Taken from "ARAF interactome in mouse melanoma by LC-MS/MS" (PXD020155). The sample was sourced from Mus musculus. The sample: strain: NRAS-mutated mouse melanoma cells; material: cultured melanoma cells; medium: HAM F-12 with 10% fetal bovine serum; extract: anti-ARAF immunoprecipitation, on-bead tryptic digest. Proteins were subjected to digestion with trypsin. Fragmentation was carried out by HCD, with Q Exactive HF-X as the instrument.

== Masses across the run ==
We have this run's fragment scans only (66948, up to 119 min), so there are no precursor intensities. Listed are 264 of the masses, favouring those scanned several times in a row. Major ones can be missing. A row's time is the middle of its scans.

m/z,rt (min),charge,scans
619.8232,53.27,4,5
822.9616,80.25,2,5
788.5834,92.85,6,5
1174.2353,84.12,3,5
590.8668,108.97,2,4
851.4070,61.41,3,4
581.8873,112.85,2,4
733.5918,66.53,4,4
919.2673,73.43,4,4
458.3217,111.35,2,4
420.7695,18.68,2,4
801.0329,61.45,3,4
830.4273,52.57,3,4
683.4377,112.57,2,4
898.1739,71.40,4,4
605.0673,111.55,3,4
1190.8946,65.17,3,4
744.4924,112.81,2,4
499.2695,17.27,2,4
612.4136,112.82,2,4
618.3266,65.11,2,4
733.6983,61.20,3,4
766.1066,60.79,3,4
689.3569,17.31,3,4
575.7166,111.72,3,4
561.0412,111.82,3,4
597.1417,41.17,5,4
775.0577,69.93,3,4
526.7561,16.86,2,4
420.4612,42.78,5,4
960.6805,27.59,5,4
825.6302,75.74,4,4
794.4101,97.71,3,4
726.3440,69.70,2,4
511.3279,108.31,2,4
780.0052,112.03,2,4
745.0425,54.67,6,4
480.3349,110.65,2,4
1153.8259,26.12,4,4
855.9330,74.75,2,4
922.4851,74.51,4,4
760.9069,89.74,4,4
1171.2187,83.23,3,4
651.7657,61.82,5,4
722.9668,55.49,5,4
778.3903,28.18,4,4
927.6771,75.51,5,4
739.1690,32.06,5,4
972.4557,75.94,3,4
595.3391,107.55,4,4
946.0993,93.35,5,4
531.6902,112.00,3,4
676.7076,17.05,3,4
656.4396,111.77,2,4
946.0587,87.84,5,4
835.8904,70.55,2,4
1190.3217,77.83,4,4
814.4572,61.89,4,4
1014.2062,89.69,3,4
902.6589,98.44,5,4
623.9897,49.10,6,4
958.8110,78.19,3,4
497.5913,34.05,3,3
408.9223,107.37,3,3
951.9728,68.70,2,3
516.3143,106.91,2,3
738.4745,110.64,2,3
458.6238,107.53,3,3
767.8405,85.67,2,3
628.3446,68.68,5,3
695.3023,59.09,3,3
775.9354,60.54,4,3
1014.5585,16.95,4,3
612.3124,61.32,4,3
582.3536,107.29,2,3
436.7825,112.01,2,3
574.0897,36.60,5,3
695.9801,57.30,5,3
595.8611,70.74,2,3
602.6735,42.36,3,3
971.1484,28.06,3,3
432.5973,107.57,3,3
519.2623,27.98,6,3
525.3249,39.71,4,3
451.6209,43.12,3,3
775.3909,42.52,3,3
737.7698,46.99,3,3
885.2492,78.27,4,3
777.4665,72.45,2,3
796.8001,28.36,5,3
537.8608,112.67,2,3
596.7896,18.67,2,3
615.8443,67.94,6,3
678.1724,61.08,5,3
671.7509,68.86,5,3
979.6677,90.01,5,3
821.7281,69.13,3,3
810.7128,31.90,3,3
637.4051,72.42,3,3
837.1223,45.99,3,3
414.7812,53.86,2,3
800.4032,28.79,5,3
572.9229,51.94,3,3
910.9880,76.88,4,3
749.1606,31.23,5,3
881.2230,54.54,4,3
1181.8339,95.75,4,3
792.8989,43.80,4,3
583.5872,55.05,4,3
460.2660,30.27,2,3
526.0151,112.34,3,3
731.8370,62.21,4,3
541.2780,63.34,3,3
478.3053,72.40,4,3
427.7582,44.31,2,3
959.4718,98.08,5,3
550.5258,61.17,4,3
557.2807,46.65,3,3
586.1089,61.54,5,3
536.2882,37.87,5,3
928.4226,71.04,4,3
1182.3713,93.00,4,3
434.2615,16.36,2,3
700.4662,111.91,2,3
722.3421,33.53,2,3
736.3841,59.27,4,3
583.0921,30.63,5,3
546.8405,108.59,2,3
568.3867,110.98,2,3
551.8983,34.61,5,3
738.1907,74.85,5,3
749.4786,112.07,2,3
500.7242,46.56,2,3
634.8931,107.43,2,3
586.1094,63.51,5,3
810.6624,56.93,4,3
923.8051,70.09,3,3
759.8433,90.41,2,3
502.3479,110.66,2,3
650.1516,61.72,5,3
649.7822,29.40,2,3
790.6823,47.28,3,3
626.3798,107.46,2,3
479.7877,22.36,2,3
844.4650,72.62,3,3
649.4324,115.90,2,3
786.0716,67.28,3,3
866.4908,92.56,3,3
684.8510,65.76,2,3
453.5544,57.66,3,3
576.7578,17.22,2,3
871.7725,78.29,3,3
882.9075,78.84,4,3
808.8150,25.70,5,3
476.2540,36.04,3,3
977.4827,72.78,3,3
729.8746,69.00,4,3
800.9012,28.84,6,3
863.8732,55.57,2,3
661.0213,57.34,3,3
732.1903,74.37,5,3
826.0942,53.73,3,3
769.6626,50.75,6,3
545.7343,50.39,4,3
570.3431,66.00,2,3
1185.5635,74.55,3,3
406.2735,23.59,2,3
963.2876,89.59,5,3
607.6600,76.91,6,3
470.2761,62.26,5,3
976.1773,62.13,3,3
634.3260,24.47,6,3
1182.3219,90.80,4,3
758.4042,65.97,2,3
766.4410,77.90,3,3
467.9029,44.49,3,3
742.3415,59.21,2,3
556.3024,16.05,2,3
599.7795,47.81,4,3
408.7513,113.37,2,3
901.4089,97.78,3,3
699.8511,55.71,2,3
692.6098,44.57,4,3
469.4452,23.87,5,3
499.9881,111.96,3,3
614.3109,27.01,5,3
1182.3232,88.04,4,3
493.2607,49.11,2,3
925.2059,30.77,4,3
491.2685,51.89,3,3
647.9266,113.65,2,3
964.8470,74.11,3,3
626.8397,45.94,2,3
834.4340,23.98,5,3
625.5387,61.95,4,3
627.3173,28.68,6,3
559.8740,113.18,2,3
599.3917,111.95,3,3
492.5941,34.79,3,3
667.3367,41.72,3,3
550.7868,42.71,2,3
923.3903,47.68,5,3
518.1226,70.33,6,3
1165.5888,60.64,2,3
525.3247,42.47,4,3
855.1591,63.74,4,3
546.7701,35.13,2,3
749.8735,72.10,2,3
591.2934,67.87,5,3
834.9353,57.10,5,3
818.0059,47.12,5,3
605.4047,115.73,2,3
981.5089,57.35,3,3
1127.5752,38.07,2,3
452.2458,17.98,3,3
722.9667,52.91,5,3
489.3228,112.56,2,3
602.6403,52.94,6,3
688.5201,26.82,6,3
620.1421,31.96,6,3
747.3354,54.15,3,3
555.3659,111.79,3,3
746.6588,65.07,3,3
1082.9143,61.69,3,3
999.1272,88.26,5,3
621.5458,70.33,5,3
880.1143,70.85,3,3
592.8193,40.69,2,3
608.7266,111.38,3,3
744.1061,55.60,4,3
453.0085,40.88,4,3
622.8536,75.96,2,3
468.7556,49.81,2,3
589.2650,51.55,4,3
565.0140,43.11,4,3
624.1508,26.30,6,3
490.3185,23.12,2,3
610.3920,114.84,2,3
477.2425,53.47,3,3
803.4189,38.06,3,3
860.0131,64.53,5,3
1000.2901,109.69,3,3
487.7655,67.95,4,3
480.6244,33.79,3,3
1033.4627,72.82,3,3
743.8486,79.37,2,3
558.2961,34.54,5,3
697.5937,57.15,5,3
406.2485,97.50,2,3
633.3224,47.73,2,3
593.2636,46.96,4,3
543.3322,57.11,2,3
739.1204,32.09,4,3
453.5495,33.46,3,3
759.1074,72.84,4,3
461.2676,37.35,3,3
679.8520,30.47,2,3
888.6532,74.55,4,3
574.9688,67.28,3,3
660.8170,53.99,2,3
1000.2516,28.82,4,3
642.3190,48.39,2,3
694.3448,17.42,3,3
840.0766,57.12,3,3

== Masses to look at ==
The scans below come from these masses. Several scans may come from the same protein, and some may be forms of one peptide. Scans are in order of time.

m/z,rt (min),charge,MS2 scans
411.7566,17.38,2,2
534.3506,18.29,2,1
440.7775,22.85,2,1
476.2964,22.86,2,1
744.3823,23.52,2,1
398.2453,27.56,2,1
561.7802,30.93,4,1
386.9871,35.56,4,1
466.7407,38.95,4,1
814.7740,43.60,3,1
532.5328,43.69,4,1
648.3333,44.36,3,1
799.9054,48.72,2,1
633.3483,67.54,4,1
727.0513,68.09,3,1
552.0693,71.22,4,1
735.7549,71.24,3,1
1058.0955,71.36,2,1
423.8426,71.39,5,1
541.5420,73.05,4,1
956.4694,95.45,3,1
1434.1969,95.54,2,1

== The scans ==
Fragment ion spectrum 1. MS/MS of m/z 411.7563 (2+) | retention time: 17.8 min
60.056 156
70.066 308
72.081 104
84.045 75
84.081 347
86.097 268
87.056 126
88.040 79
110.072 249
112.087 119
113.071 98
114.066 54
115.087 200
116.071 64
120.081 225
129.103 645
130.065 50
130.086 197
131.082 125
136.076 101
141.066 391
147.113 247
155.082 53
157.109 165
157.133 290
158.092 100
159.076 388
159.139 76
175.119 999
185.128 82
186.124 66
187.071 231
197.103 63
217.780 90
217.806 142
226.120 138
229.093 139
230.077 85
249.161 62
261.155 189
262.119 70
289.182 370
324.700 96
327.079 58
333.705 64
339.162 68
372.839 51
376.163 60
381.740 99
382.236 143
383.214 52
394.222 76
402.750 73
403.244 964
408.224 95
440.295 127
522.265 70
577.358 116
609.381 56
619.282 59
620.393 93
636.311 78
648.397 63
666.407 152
Peaks accounted for: y(1) = 175.119, y(3) = 383.214, y(5) = 609.381, y(6) = 666.407, y(6)²⁺ = 333.705, b(4) = 440.295, b(5) = 577.358, b(5)²⁺ = 289.182, b(6) = 648.397, b(6)²⁺ = 324.700, y(1)-H2O = 157.109, y(1)-NH3 = 158.092, b(2)-NH3 = 197.103, prec-H2O²⁺ = 402.750, prec-NH3²⁺ = 403.244, imm(L/I) = 86.097, imm(H) = 110.072, imm(R-NH3) = 112.087
Rank 1: RGIIHAR [high, 98%]
Protein: Cyclin-dependent kinase 2-associated protein 1 (Cdk2ap1, O35207) (or a close relative)

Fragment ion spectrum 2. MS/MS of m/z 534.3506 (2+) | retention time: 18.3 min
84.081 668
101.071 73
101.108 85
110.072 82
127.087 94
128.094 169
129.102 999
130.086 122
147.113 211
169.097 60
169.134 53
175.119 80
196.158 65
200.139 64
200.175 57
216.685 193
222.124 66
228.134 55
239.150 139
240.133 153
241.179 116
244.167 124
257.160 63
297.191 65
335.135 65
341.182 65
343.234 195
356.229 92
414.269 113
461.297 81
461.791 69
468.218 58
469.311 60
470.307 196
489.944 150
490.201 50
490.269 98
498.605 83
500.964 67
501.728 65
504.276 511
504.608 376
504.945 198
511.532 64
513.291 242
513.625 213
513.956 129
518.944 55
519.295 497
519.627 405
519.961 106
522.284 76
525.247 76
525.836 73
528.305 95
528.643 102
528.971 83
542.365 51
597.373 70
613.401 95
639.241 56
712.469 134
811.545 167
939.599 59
Peaks accounted for: y(1) = 147.113, y(3) = 343.234, y(4) = 414.269, y(5) = 542.365, y(6) = 613.401, y(7) = 712.469, y(8) = 811.545, y(9) = 939.599, y(9)²⁺ = 470.307, b(2) = 257.160, b(3) = 356.229, b(9)²⁺ = 461.297, y(1)-H2O = 129.102, y(1)-NH3 = 130.086, y(9)-NH3²⁺ = 461.791, b(2)-H2O = 239.150, b(2)-NH3 = 240.133, a(1) = 101.108, prec-NH3²⁺ = 525.836, internal KAP = 297.191, imm(K-NH3) = 84.081, imm(Q) = 101.071
Rank 1: KQVVAKAPVK [high, 99%]
Protein: Nucleolar and coiled-body phosphoprotein 1 (Nolc1, E9Q5C9)

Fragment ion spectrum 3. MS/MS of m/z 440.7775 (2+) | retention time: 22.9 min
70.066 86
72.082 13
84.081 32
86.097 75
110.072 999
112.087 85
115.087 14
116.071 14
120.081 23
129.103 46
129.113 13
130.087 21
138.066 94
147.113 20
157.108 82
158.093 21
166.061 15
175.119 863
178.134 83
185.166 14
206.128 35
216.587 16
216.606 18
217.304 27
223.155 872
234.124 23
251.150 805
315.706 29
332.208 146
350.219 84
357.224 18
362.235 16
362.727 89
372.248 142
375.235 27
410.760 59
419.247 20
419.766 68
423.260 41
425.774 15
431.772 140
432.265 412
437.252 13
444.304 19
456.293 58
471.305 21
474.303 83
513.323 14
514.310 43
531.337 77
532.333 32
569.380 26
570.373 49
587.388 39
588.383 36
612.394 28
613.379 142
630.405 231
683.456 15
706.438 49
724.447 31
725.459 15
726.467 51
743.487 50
Peaks accounted for: y(1) = 175.119, y(3) = 444.304, y(4) = 531.337, y(5) = 630.405, y(5)²⁺ = 315.706, y(6) = 743.487, y(6)²⁺ = 372.248, b(2) = 251.150, b(3) = 350.219, b(4) = 437.252, b(6) = 706.438, y(1)-H2O = 157.108, y(1)-NH3 = 158.093, y(4)-H2O = 513.323, y(4)-NH3 = 514.310, y(5)-H2O = 612.394, y(5)-NH3 = 613.379, y(6)-NH3 = 726.467, b(3)-H2O = 332.208, a(2) = 223.155, prec-H2O²⁺ = 431.772, prec-NH3²⁺ = 432.265, internal SLR = 357.224, internal VSLR = 456.293, imm(V) = 72.082, imm(L/I) = 86.097, imm(H) = 110.072, imm(R-NH3) = 112.087, imm(R) = 129.113
Rank 1: HLVSLRR [fairly high, 95%]
Protein: 2-oxoglutarate dehydrogenase-like, mitochondrial (Ogdhl, B2RXT3)

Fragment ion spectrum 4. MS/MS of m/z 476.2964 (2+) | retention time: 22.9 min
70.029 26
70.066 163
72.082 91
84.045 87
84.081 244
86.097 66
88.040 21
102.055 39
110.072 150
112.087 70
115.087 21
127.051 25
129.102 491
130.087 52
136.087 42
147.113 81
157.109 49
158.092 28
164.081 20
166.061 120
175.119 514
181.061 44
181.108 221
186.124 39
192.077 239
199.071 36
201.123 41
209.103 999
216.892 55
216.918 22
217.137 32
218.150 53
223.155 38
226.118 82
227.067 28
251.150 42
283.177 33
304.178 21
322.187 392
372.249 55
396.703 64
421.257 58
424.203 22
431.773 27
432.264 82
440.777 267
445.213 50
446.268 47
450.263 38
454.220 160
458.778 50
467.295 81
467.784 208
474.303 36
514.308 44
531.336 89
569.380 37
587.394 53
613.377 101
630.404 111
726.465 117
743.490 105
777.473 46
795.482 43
Compared with scan 3, the neutral mass is about 71.04 Da heavier. The peaks in common include scan 3's y(1), y(4), y(5), y(6) and y(6)²⁺. Moved by the same mass: that scan's b(2) to 322.187 (b(3) here), b(3) to 421.257 (b(4) here), b(6) to 777.473 (b(7) here).
Peaks accounted for: y(1) = 175.119, y(4) = 531.336, y(5) = 630.404, y(6) = 743.490, y(6)²⁺ = 372.249, y(7)²⁺ = 440.777, b(2) = 209.103, b(3) = 322.187, b(4) = 421.257, b(7) = 777.473, y(1)-H2O = 157.109, y(1)-NH3 = 158.092, y(4)-NH3 = 514.308, y(5)-NH3 = 613.377, y(6)-NH3 = 726.465, y(7)-H2O²⁺ = 431.773, y(7)-NH3²⁺ = 432.264, b(3)-H2O = 304.178, a(2) = 181.108, prec-H2O²⁺ = 467.295, prec-NH3²⁺ = 467.784, internal SL = 201.123, internal HL-CO = 223.155, internal HL = 251.150, imm(V) = 72.082, imm(L/I) = 86.097, imm(H) = 110.072, imm(R-NH3) = 112.087
Rank 1: AHLVSLRR [high, 98%]
Protein: 2-oxoglutarate dehydrogenase-like, mitochondrial (Ogdhl, B2RXT3)

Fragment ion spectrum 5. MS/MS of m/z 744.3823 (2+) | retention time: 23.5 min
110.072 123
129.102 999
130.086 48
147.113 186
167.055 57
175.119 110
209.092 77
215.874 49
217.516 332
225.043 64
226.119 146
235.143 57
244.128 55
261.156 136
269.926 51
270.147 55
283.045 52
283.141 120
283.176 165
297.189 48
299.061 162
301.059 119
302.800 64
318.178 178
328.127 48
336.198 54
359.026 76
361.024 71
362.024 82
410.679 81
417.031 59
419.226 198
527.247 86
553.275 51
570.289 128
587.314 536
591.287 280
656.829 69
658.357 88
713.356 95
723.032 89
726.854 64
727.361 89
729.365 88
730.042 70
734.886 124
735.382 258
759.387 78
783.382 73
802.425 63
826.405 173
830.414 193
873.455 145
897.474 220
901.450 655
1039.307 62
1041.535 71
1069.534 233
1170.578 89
Peaks accounted for: y(1) = 147.113, y(2) = 261.156, y(3) = 318.178, y(4) = 419.226, y(6) = 587.314, y(7) = 658.357, y(10) = 897.474, b(5) = 591.287, b(7) = 759.387, b(8) = 830.414, b(9) = 901.450, b(11) = 1069.534, b(12) = 1170.578, y(1)-H2O = 129.102, y(1)-NH3 = 130.086, y(2)-NH3 = 244.128, y(6)-NH3 = 570.289, a(2) = 235.143, a(8) = 802.425, a(9) = 873.455, prec-H2O²⁺ = 735.382
Rank 1: YVGRDPAAAPATGNK [high, 99%]
Protein: 2-oxoglutarate dehydrogenase-like, mitochondrial (Ogdhl, B2RXT3)

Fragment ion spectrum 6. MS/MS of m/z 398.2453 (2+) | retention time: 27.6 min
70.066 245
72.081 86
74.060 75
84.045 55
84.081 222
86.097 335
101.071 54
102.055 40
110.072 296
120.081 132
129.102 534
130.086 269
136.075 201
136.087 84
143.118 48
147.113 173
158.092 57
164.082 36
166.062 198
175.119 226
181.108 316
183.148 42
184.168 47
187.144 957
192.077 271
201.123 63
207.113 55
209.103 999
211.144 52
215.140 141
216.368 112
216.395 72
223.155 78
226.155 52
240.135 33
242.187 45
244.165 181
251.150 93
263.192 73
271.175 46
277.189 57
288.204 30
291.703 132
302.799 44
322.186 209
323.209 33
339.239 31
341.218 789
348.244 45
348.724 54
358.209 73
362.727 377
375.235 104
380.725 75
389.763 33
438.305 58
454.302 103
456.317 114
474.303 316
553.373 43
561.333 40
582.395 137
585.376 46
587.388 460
Against scan 4, the neutral mass is about 156.10 Da lighter. Shared peaks include scan 4's b(2), b(3) and y(1). Moved by the same mass, divided by the ion's charge: that scan's y(4) to 375.235 (y(3) here), y(5) to 474.303 (y(4) here), y(6) to 587.388 (y(5) here), y(7)²⁺ to 362.727 (y(6)²⁺ here).
Peaks accounted for: y(1) = 175.119, y(2) = 288.204, y(3) = 375.235, y(4) = 474.303, y(5) = 587.388, y(6)²⁺ = 362.727, b(2) = 209.103, b(3) = 322.186, y(1)-NH3 = 158.092, y(2)-NH3 = 271.175, y(3)-NH3 = 358.209, a(2) = 181.108, imm(V) = 72.081, imm(L/I) = 86.097, imm(H) = 110.072
Rank 1: AHLVSLR [high, 99%]
Protein: 2-oxoglutarate dehydrogenase-like, mitochondrial (Ogdhl, B2RXT3)

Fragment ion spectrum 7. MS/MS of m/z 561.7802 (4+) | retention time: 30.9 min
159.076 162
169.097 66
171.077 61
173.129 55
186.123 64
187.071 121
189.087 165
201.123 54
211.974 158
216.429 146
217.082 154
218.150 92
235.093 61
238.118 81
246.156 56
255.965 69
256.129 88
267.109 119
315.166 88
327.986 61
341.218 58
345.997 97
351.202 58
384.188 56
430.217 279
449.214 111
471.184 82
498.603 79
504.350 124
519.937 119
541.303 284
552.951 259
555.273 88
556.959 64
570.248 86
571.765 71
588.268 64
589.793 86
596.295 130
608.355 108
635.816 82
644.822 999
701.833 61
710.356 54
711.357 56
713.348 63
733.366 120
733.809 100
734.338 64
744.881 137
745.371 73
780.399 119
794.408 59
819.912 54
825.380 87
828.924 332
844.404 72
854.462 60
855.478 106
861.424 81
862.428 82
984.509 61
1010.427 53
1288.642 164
Peaks accounted for: y(2) = 218.150, y(6) = 733.366, y(11)²⁺ = 596.295, y(12) = 1288.642, y(12)²⁺ = 644.822, y(12)³⁺ = 430.217, y(14)²⁺ = 744.881, y(15)²⁺ = 780.399, y(16)²⁺ = 828.924, y(16)³⁺ = 552.951, b(2) = 187.071, y(2)-NH3 = 201.123, y(7)-H2O = 844.404, y(12)-H2O²⁺ = 635.816, y(16)-H2O²⁺ = 819.912, b(6)-H2O = 471.184, b(7)-H2O = 570.248, b(10)-H2O = 825.380, a(2) = 159.076, internal PA = 169.097, internal TS-H2O = 171.077, internal TS = 189.087, internal PAS-H2O = 238.118, internal PAS = 256.129
Rank 1: GEGGTSVPASLPGGSKEEEEKAK [fairly high, 90%]
Protein: Zinc finger protein 385A (Znf385a, Q8VD12)

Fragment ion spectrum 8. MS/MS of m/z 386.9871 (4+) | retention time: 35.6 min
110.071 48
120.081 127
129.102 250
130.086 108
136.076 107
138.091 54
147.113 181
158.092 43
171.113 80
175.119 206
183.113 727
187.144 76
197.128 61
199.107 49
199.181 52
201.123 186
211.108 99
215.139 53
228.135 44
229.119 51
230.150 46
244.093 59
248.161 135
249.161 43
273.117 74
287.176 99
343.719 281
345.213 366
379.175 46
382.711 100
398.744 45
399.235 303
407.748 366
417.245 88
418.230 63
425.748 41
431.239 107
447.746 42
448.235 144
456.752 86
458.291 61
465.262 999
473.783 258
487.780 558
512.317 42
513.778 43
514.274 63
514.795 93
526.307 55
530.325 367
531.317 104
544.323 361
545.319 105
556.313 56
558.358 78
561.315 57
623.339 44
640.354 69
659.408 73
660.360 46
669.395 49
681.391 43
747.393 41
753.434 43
Peaks accounted for: y(1) = 147.113, y(2) = 248.161, y(3) = 345.213, b(6)²⁺ = 382.711, b(7)²⁺ = 431.239, b(8)²⁺ = 487.780, b(9)²⁺ = 544.323, y(1)-H2O = 129.102, y(1)-NH3 = 130.086, y(2)-H2O = 230.150, b(6)-NH3 = 747.393
Rank 1: QRPRPEPLIIPTK [high, 99%]
Protein: Mitotic deacetylase associated SANT domain protein (Mideas, E9Q2I4)

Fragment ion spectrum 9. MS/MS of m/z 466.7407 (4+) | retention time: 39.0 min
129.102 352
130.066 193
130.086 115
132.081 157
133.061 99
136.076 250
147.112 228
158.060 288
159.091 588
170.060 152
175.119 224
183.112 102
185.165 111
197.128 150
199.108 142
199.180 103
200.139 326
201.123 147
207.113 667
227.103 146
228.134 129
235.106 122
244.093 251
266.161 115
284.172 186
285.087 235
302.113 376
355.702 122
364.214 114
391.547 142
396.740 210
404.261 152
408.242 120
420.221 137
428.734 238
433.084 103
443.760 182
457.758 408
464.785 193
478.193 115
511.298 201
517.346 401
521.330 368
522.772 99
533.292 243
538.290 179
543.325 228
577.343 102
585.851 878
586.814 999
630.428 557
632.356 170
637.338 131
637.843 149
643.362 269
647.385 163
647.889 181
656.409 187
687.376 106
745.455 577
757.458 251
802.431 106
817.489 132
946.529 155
Peaks accounted for: y(1) = 147.112, y(7) = 817.489, y(8) = 946.529, y(9)²⁺ = 538.290, y(10)²⁺ = 586.814, y(10)³⁺ = 391.547, y(11)²⁺ = 637.338, b(2) = 235.106, b(4) = 478.193, y(1)-H2O = 129.102, y(1)-NH3 = 130.086, a(2) = 207.113, y(11)²⁺ 13C = 637.843
Rank 1: SFDQLTPEESKERLGK [high, 99%]
Protein: Calumenin (Calu, O35887)

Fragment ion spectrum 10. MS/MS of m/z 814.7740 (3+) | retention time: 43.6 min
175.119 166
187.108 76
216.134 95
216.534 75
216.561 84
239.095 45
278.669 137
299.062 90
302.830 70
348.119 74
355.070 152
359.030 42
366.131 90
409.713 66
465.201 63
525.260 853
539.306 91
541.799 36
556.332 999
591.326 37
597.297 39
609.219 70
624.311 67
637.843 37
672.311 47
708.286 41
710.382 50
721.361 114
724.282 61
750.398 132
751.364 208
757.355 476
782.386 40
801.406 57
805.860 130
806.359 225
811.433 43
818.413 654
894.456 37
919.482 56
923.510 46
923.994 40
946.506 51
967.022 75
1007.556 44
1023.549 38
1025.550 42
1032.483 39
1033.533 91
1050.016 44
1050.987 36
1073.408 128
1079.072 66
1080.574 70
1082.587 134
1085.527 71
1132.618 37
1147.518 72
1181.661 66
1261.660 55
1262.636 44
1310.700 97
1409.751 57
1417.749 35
Peaks accounted for: y(5) = 624.311, y(6) = 721.361, y(7) = 818.413, y(7)²⁺ = 409.713, y(8) = 946.506, y(9) = 1033.533, y(10) = 1132.618, y(11) = 1261.660, y(13) = 1417.749, y(17)²⁺ = 923.510, y(18)²⁺ = 967.022, y(20)²⁺ = 1079.072, b(2) = 187.108, b(6) = 597.297, b(7) = 710.382, b(8) = 811.433, b(10) = 1025.550, b(11) = 1082.587, b(11)²⁺ = 541.799, b(12) = 1181.661, b(12)²⁺ = 591.326, b(13) = 1310.700, b(14) = 1409.751, b(9)-H2O = 894.456, b(10)-H2O = 1007.556, internal PPPQHD = 672.311
Rank 1: SVVSHSLTTLGVEVSKPPPQHDK [high, 99%]
Protein: Lamina-associated polypeptide 2, isoforms alpha/zeta (Tmpo, Q61033)

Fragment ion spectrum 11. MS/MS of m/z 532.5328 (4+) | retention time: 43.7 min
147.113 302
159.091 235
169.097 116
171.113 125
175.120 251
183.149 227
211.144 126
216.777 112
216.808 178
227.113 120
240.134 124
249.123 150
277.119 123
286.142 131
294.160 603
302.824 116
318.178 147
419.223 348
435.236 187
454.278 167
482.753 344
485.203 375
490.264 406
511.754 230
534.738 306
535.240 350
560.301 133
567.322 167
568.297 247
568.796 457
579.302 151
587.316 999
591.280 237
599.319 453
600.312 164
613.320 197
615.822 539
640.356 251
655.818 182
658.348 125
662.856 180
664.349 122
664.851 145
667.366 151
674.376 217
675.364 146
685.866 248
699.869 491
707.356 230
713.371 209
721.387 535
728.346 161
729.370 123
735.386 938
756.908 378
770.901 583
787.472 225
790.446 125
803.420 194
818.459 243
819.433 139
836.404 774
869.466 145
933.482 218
Relative to scan 5, the neutral mass is about 639.35 Da heavier. Recurring here: scan 5's y(1), y(3), y(4), y(6) and y(7).
Peaks accounted for: y(1) = 147.113, y(3) = 318.178, y(4) = 419.223, y(5) = 490.264, y(6) = 587.316, y(6)²⁺ = 294.160, y(7) = 658.348, y(13)²⁺ = 613.320, y(14)²⁺ = 662.856, b(4) = 454.278, b(5) = 640.356, b(6) = 803.420, b(10)²⁺ = 615.822, b(11)²⁺ = 664.349, b(12)²⁺ = 699.869, b(13)²⁺ = 735.386, b(14)²⁺ = 770.901, b(15)²⁺ = 819.433, y(18)-H2O²⁺ = 933.482, b(2)-NH3 = 227.113, internal PA = 169.097, internal PI-CO = 183.149, internal PI = 211.144, internal PAA = 240.134, imm(W) = 159.091, b(11)²⁺ 13C = 664.851
Rank 1: SRPIWYVGRDPAAAPATGNK [high, 99%]
Protein: 2-oxoglutarate dehydrogenase-like, mitochondrial (Ogdhl, B2RXT3)

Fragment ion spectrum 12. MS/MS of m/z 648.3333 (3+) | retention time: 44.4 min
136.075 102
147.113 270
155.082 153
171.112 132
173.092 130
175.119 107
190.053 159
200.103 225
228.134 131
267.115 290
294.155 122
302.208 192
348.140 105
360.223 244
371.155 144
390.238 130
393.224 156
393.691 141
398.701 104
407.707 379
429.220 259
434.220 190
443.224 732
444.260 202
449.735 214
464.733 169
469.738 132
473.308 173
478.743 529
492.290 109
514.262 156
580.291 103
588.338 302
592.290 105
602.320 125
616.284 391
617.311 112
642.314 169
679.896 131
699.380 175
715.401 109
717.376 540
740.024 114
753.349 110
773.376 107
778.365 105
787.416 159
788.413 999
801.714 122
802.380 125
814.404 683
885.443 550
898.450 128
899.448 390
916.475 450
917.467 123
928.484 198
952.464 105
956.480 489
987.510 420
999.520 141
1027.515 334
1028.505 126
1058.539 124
Peaks accounted for: y(1) = 147.113, y(3) = 360.223, y(4) = 473.308, y(5) = 588.338, y(6) = 717.376, y(7) = 788.413, y(8) = 916.475, y(9) = 987.510, y(10) = 1058.539, y(18)²⁺ = 928.484, b(4) = 444.260, b(7) = 699.380, b(8) = 814.404, b(8)²⁺ = 407.707, b(9) = 885.443, b(9)²⁺ = 443.224, b(10) = 956.480, b(10)²⁺ = 478.743, b(11) = 1027.515, b(11)²⁺ = 514.262, y(8)-NH3 = 899.448, y(8)-H2O²⁺ = 449.735, b(8)-H2O²⁺ = 398.701, b(9)-H2O²⁺ = 434.220, b(10)-H2O²⁺ = 469.738, a(11) = 999.520, internal PG = 155.082, internal AQ = 200.103, internal LN = 228.134, internal PGTD = 371.155
Rank 1: STRVPGTDAAAQAEDLNVK [high, 99%]
Protein: Mitotic deacetylase associated SANT domain protein (Mideas, E9Q2I4)

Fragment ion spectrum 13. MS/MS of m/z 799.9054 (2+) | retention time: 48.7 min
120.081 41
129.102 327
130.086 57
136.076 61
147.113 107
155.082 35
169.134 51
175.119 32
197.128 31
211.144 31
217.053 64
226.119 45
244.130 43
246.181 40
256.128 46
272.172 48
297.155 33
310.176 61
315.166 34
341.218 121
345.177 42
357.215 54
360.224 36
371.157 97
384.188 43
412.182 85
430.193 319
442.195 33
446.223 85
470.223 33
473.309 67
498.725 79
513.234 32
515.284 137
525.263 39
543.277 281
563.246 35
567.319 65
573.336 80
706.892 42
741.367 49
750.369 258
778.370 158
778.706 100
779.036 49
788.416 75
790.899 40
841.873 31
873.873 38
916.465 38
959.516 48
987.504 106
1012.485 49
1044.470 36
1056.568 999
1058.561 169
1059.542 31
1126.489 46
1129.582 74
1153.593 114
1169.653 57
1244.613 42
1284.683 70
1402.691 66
Compared with scan 12, the neutral mass is about 344.18 Da lighter. Recurring here: scan 12's y(1), y(3), y(4), y(7), y(8), y(9) and y(10). Shifted by that mass: scan 12's b(8) to 470.223 (b(5) here).
Peaks accounted for: y(1) = 147.113, y(2) = 246.181, y(3) = 360.224, y(4) = 473.309, y(7) = 788.416, y(8) = 916.465, y(9) = 987.504, y(10) = 1058.561, y(11) = 1129.582, y(12) = 1244.613, y(14) = 1402.691, y(15)²⁺ = 750.369, b(2) = 197.128, b(5) = 470.223, b(12) = 1126.489, y(1)-H2O = 129.102, y(1)-NH3 = 130.086, y(15)-H2O²⁺ = 741.367, a(2) = 169.134, prec-H2O²⁺ = 790.899, internal PGT = 256.128, internal PGTD = 371.157, internal PGTDA = 442.195, internal PGTDAA = 513.234
Rank 1: VPGTDAAAQAEDLNVK [high, 99%]
Protein: Mitotic deacetylase associated SANT domain protein (Mideas, E9Q2I4)
Another precursor seems to contribute: GEKDIPGLTDTTVPR, charge 2, m/z 799.92; its peaks: y(1) = 175.119, y(2) = 272.172, b(3) = 315.166, b(4) = 430.193, b(5) = 543.277, y(5) = 573.336, y(9) = 959.516, y(10) = 1056.568, y(11) = 1169.653, y(12) = 1284.683

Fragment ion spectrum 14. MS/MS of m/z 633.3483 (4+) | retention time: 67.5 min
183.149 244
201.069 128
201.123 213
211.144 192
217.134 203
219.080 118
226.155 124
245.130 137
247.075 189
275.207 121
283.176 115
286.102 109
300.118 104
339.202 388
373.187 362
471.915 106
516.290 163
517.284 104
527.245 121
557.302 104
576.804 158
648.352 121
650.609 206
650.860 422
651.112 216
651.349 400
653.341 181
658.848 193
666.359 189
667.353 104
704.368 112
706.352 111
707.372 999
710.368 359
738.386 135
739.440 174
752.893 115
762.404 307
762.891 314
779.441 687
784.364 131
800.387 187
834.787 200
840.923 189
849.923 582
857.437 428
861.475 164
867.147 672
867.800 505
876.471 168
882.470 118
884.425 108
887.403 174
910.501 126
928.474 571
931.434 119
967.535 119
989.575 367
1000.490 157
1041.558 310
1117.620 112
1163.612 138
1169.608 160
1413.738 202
Peaks accounted for: y(4) = 516.290, y(5) = 653.341, y(6) = 710.368, y(7) = 857.437, y(8) = 928.474, y(9) = 1041.558, y(10) = 1169.608, y(11)²⁺ = 658.848, y(12) = 1413.738, y(12)²⁺ = 707.372, y(12)³⁺ = 471.915, y(15)²⁺ = 876.471, b(2) = 226.155, b(6) = 666.359, b(7) = 779.441, b(9) = 989.575, y(10)-NH3²⁺ = 576.804, y(13)-NH3²⁺ = 762.891, b(6)-H2O = 648.352, internal LP-CO = 183.149, internal LP = 211.144, internal PF-CO = 217.134, internal PF = 245.130, internal PLQ = 339.202, internal QPF = 373.187, internal PPNQTL = 651.349
Rank 1: KPPNQTLPLQPFQLAFGHQVNR [high, 99%]
Protein: Mitotic deacetylase associated SANT domain protein (Mideas, E9Q2I4)

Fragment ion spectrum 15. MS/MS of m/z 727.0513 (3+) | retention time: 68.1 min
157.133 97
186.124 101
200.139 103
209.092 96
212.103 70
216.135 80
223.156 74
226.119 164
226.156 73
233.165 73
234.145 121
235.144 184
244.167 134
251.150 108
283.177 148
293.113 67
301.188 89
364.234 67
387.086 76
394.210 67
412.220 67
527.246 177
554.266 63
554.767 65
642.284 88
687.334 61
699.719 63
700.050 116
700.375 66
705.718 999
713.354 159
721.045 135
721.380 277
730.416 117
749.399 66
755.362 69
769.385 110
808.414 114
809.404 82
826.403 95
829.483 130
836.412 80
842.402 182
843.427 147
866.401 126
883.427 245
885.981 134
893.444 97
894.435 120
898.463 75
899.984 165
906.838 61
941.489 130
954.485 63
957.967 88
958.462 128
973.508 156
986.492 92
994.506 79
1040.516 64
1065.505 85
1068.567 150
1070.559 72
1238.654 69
Peaks accounted for: y(2) = 234.145, y(11) = 1238.654, y(16)²⁺ = 898.463, b(6) = 713.354, b(7) = 842.402, b(13)²⁺ = 749.399, b(16)²⁺ = 899.984, b(17)²⁺ = 973.508, y(2)-H2O = 216.135, a(2) = 200.139, prec-CH4SO³⁺ = 705.718, prec-H2O³⁺ = 721.045, prec-NH3³⁺ = 721.380
Rank 1: NLRDVDEVSSLLRTSIM[Oxidation]SK [fairly high, 90%]
Protein: T-complex protein 1 subunit theta (Cct8, P42932)

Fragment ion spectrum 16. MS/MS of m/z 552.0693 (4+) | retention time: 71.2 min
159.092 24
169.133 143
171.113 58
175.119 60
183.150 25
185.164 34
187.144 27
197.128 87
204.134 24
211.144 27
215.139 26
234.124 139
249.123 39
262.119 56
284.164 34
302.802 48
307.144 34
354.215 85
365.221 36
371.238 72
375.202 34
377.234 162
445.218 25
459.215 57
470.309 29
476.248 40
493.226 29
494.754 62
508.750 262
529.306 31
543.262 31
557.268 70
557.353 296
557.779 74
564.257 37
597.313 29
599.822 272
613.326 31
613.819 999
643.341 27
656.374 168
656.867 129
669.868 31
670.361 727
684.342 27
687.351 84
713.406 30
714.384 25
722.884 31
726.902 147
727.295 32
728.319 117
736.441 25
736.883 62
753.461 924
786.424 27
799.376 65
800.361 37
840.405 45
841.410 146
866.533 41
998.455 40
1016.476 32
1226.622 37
Peaks accounted for: y(1) = 175.119, y(3) = 371.238, y(4) = 470.309, y(7) = 753.461, y(7)²⁺ = 377.234, b(8)²⁺ = 459.215, b(9)²⁺ = 508.750, b(11) = 1226.622, b(11)²⁺ = 613.819, b(12)²⁺ = 670.361, b(13)²⁺ = 726.902, y(3)-NH3 = 354.215, y(7)-NH3 = 736.441, internal VP-CO = 169.133, internal PL-CO = 183.150, internal VP = 197.128, internal PL = 211.144
Rank 1: RAREESGMVPLIIPVSVPVR [fairly high, 90%]
Protein: Mitotic deacetylase associated SANT domain protein (Mideas, E9Q2I4)

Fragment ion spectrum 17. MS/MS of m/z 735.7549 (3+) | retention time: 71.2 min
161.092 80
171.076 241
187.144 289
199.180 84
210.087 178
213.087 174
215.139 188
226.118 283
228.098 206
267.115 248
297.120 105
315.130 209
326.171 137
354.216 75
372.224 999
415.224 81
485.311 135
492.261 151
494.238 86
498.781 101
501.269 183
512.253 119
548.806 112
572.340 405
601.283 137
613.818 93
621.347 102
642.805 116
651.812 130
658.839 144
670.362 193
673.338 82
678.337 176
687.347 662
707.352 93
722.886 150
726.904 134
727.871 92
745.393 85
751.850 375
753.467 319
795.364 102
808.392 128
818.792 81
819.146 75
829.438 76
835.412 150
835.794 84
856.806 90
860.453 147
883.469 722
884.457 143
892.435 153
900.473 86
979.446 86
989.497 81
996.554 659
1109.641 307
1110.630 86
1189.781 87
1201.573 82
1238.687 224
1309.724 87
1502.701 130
The same neutral mass as scan 16, in a different charge state and at about the same time. Shared peaks include that scan's b(11)²⁺, b(12)²⁺, b(13)²⁺ and y(7).
Peaks accounted for: y(7) = 753.467, y(11) = 1189.781, b(11)²⁺ = 613.818, b(12)²⁺ = 670.362, b(13)²⁺ = 726.904, y(3)-NH3 = 354.216
Rank 1: RAREESGMVPLIIPVSVPVR [low, 60%] or none of these [low, 40%]
Protein: Mitotic deacetylase associated SANT domain protein (Mideas, E9Q2I4), if the peptide is right

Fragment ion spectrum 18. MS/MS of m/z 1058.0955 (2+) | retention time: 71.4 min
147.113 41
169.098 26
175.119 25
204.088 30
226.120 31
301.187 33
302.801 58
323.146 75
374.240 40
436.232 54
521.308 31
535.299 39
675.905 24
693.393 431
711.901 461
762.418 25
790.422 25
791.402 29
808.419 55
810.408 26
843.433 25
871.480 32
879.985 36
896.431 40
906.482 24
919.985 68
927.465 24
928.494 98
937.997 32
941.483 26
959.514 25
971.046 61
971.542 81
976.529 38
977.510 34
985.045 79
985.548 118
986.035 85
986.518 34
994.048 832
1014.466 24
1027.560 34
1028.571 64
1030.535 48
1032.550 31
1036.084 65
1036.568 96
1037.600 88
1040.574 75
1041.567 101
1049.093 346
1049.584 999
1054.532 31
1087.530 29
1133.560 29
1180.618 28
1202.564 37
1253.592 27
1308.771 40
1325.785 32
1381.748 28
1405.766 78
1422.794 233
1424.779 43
Peaks accounted for: y(1) = 147.113, y(3) = 374.240, y(4) = 521.308, y(6) = 693.393, y(7) = 808.419, b(3) = 323.146, b(4) = 436.232, b(5) = 535.299, b(12) = 1422.794, b(12)²⁺ = 711.901, b(13)²⁺ = 762.418, b(15)²⁺ = 871.480, b(16)²⁺ = 928.494, b(17)²⁺ = 985.045, b(12)-NH3 = 1405.766, b(16)-NH3²⁺ = 919.985, b(17)-NH3²⁺ = 976.529, prec-H2O²⁺ = 1049.093, prec-NH3²⁺ = 1049.584, b(17)²⁺ 13C = 985.548
Rank 1: NAHLVSLRRFLDTAFNLK [high, 99%]
Protein: 2-oxoglutarate dehydrogenase-like, mitochondrial (Ogdhl, B2RXT3)

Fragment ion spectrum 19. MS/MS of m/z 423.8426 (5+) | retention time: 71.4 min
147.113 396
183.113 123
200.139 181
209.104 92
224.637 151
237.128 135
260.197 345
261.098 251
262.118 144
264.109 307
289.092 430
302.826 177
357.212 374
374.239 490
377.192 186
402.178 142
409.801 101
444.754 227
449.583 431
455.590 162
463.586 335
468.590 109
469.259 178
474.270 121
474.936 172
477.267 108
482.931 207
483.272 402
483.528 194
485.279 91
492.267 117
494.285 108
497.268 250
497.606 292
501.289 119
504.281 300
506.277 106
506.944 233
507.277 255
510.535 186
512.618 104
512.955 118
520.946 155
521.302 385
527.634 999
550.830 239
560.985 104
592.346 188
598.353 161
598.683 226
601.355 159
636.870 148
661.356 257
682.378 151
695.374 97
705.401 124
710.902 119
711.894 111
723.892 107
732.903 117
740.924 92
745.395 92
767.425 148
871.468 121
The same neutral mass as scan 18, at another charge and at about the same time. Recurring here: that scan's b(12)²⁺, b(15)²⁺, y(1), y(3) and y(4).
Peaks accounted for: y(1) = 147.113, y(2) = 260.197, y(3) = 374.239, y(4) = 521.302, y(5) = 592.346, y(13)³⁺ = 527.634, y(15)³⁺ = 598.353, b(12)²⁺ = 711.894, b(12)³⁺ = 474.936, b(15)²⁺ = 871.468, y(3)-NH3 = 357.212, y(4)-NH3 = 504.281, y(11)-NH3²⁺ = 682.378, y(15)³⁺ 13C = 598.683
Rank 1: NAHLVSLRRFLDTAFNLK [fairly high, 90%]
Protein: 2-oxoglutarate dehydrogenase-like, mitochondrial (Ogdhl, B2RXT3)

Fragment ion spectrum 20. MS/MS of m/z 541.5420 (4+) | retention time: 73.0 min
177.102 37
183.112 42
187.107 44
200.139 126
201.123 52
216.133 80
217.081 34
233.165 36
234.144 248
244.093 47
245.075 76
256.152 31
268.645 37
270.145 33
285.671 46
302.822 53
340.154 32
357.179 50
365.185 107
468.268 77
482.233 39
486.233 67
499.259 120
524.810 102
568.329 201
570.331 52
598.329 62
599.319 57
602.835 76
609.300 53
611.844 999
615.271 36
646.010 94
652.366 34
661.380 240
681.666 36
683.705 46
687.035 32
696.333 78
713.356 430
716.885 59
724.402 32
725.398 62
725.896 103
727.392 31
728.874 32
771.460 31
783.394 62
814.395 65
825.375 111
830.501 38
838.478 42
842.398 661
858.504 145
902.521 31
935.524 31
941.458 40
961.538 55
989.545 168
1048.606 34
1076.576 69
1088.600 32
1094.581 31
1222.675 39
Against scan 15, this peptide measures about 15.99 Da lighter. The peaks in common include scan 15's b(6), b(7) and y(2). Moved by the same mass: scan 15's y(11) to 1222.675.
Peaks accounted for: y(2) = 234.144, y(3) = 365.185, y(8) = 935.524, y(8)²⁺ = 468.268, y(9) = 1048.606, y(9)²⁺ = 524.810, y(10)²⁺ = 568.329, y(11) = 1222.675, y(11)²⁺ = 611.844, y(12)²⁺ = 661.380, y(13)²⁺ = 725.896, y(17)³⁺ = 646.010, y(18)³⁺ = 683.705, b(4) = 499.259, b(5) = 598.329, b(6) = 713.356, b(6)²⁺ = 357.179, b(7) = 842.398, b(8) = 941.458, y(2)-H2O = 216.133, y(11)-H2O²⁺ = 602.835, y(12)-H2O²⁺ = 652.366, y(13)-H2O²⁺ = 716.885, b(4)-NH3 = 482.233, b(6)-NH3 = 696.333, b(7)-NH3 = 825.375, a(2) = 200.139, a(5) = 570.331, internal SL-H2O = 183.112, internal VS = 187.107, internal SL = 201.123, internal DE-CO = 217.081, internal DE = 245.075
Rank 1: NLRDVDEVSSLLRTSIMSK [high, 99%]
Protein: T-complex protein 1 subunit theta (Cct8, P42932)

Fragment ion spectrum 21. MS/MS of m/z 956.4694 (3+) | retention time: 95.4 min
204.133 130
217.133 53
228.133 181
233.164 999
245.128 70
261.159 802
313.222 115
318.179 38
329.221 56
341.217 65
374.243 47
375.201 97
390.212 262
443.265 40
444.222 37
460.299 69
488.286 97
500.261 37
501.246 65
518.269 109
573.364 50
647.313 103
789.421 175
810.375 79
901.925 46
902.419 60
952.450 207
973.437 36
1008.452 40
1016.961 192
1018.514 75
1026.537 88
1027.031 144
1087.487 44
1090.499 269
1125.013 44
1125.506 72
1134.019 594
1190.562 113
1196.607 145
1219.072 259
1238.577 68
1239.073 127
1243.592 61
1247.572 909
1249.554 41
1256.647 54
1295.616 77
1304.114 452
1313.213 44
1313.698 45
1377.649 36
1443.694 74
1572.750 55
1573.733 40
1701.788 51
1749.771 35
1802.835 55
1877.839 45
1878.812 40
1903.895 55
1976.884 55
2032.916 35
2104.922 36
Peaks accounted for: y(2) = 204.133, y(3) = 390.212, y(4) = 518.269, y(5) = 647.313, y(6) = 810.375, y(7) = 973.437, y(8) = 1087.487, y(9) = 1243.592, y(11) = 1443.694, y(12) = 1572.750, y(13) = 1701.788, y(14) = 1802.835, y(14)²⁺ = 901.925, y(15) = 1903.895, y(15)²⁺ = 952.450, y(16) = 2032.916, y(16)²⁺ = 1016.961, y(17)²⁺ = 1090.499, y(18)²⁺ = 1134.019, y(19)²⁺ = 1190.562, y(20)²⁺ = 1219.072, y(21)²⁺ = 1247.572, y(22)²⁺ = 1304.114, y(23)²⁺ = 1377.649, b(2) = 261.159, b(3) = 374.243, b(5) = 488.286, y(4)-H2O = 500.261, y(4)-NH3 = 501.246, y(16)-NH3²⁺ = 1008.452, y(18)-H2O²⁺ = 1125.013, y(18)-NH3²⁺ = 1125.506, y(21)-H2O²⁺ = 1238.577, y(21)-NH3²⁺ = 1239.073, y(22)-NH3²⁺ = 1295.616, a(2) = 233.164, internal IGG = 228.133, internal FIG = 318.179, internal IGGL = 341.217, internal FIGG = 375.201
Rank 1: LFIGGLSFETTEESLRNYYEQWGK [high, 99%]
Protein: Heterogeneous nuclear ribonucleoproteins A2/B1 (Hnrnpa2b1, O88569)

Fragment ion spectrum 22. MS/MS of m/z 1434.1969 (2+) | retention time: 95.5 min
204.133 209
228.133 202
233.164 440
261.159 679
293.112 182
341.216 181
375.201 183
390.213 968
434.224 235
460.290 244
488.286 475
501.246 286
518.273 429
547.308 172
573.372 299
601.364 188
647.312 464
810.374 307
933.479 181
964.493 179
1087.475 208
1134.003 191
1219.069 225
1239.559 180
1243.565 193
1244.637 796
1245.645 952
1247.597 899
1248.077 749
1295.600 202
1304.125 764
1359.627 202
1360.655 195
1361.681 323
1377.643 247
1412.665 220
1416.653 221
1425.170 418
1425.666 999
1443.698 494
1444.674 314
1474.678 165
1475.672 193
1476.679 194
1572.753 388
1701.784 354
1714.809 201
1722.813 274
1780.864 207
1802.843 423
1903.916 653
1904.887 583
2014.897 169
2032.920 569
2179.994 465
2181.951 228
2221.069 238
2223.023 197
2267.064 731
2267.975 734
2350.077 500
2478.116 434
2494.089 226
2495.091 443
Same neutral mass as scan 21, in a different charge state and at about the same time. Recurring here: that scan's y(14), y(15), y(16), y(18)²⁺, y(20)²⁺, y(21)²⁺, y(22)²⁺ and y(23)²⁺.
Peaks accounted for: y(2) = 204.133, y(3) = 390.213, y(4) = 518.273, y(5) = 647.312, y(6) = 810.374, y(8) = 1087.475, y(9) = 1243.565, y(11) = 1443.698, y(12) = 1572.753, y(13) = 1701.784, y(14) = 1802.843, y(15) = 1903.916, y(16) = 2032.920, y(17) = 2179.994, y(18) = 2267.064, y(18)²⁺ = 1134.003, y(20)²⁺ = 1219.069, y(21)²⁺ = 1247.597, y(22)²⁺ = 1304.125, y(23)²⁺ = 1377.643, b(2) = 261.159, b(5) = 488.286, b(6) = 601.364, b(19) = 2221.069, y(4)-NH3 = 501.246, y(16)-H2O = 2014.897, y(22)-NH3²⁺ = 1295.600, a(2) = 233.164, a(5) = 460.290, a(6) = 573.372, prec-H2O²⁺ = 1425.170, prec-NH3²⁺ = 1425.666, internal IGG = 228.133, internal YE = 293.112, internal IGGL = 341.216, internal FIGG = 375.201
Rank 1: LFIGGLSFETTEESLRNYYEQWGK [high, 99%]
Protein: Heterogeneous nuclear ribonucleoproteins A2/B1 (Hnrnpa2b1, O88569)

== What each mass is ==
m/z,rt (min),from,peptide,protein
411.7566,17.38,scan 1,RGIIHAR,Cdk2ap1 (or a close relative)
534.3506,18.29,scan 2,KQVVAKAPVK,Nolc1
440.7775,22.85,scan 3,HLVSLRR,Ogdhl
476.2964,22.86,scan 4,AHLVSLRR,Ogdhl
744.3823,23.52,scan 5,YVGRDPAAAPATGNK,Ogdhl
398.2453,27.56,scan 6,AHLVSLR,Ogdhl
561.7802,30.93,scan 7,GEGGTSVPASLPGGSKEEEEKAK,Znf385a
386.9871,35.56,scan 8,QRPRPEPLIIPTK,Mideas
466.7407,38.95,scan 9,SFDQLTPEESKERLGK,Calu
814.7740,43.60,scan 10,SVVSHSLTTLGVEVSKPPPQHDK,Tmpo
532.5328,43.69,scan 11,SRPIWYVGRDPAAAPATGNK,Ogdhl
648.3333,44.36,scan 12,STRVPGTDAAAQAEDLNVK,Mideas
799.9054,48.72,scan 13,VPGTDAAAQAEDLNVK,Mideas
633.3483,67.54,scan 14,KPPNQTLPLQPFQLAFGHQVNR,Mideas
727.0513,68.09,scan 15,NLRDVDEVSSLLRTSIM[Oxidation]SK,Cct8
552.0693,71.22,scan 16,RAREESGMVPLIIPVSVPVR,Mideas
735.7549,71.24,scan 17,RAREESGMVPLIIPVSVPVR (uncertain),"Mideas, if the peptide is right"
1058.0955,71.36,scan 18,NAHLVSLRRFLDTAFNLK,Ogdhl
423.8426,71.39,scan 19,NAHLVSLRRFLDTAFNLK,Ogdhl
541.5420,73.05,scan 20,NLRDVDEVSSLLRTSIMSK,Cct8
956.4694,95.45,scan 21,LFIGGLSFETTEESLRNYYEQWGK,Hnrnpa2b1
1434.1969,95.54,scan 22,LFIGGLSFETTEESLRNYYEQWGK,Hnrnpa2b1

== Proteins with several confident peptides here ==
- Scans 3, 4, 5, 6, 11, 18 and 19: 6 peptides of 2-oxoglutarate dehydrogenase-like, mitochondrial (Ogdhl, B2RXT3). These scans cover residues 966-1003 of its 1010 residues.
- Scans 8, 12, 13, 14 and 16: 5 peptides of Mitotic deacetylase associated SANT domain protein (Mideas, E9Q2I4). These scans cover residues 209-230, 507-526, 564-582 and 594-606 of its 1089 residues. Scan 17 may belong here too.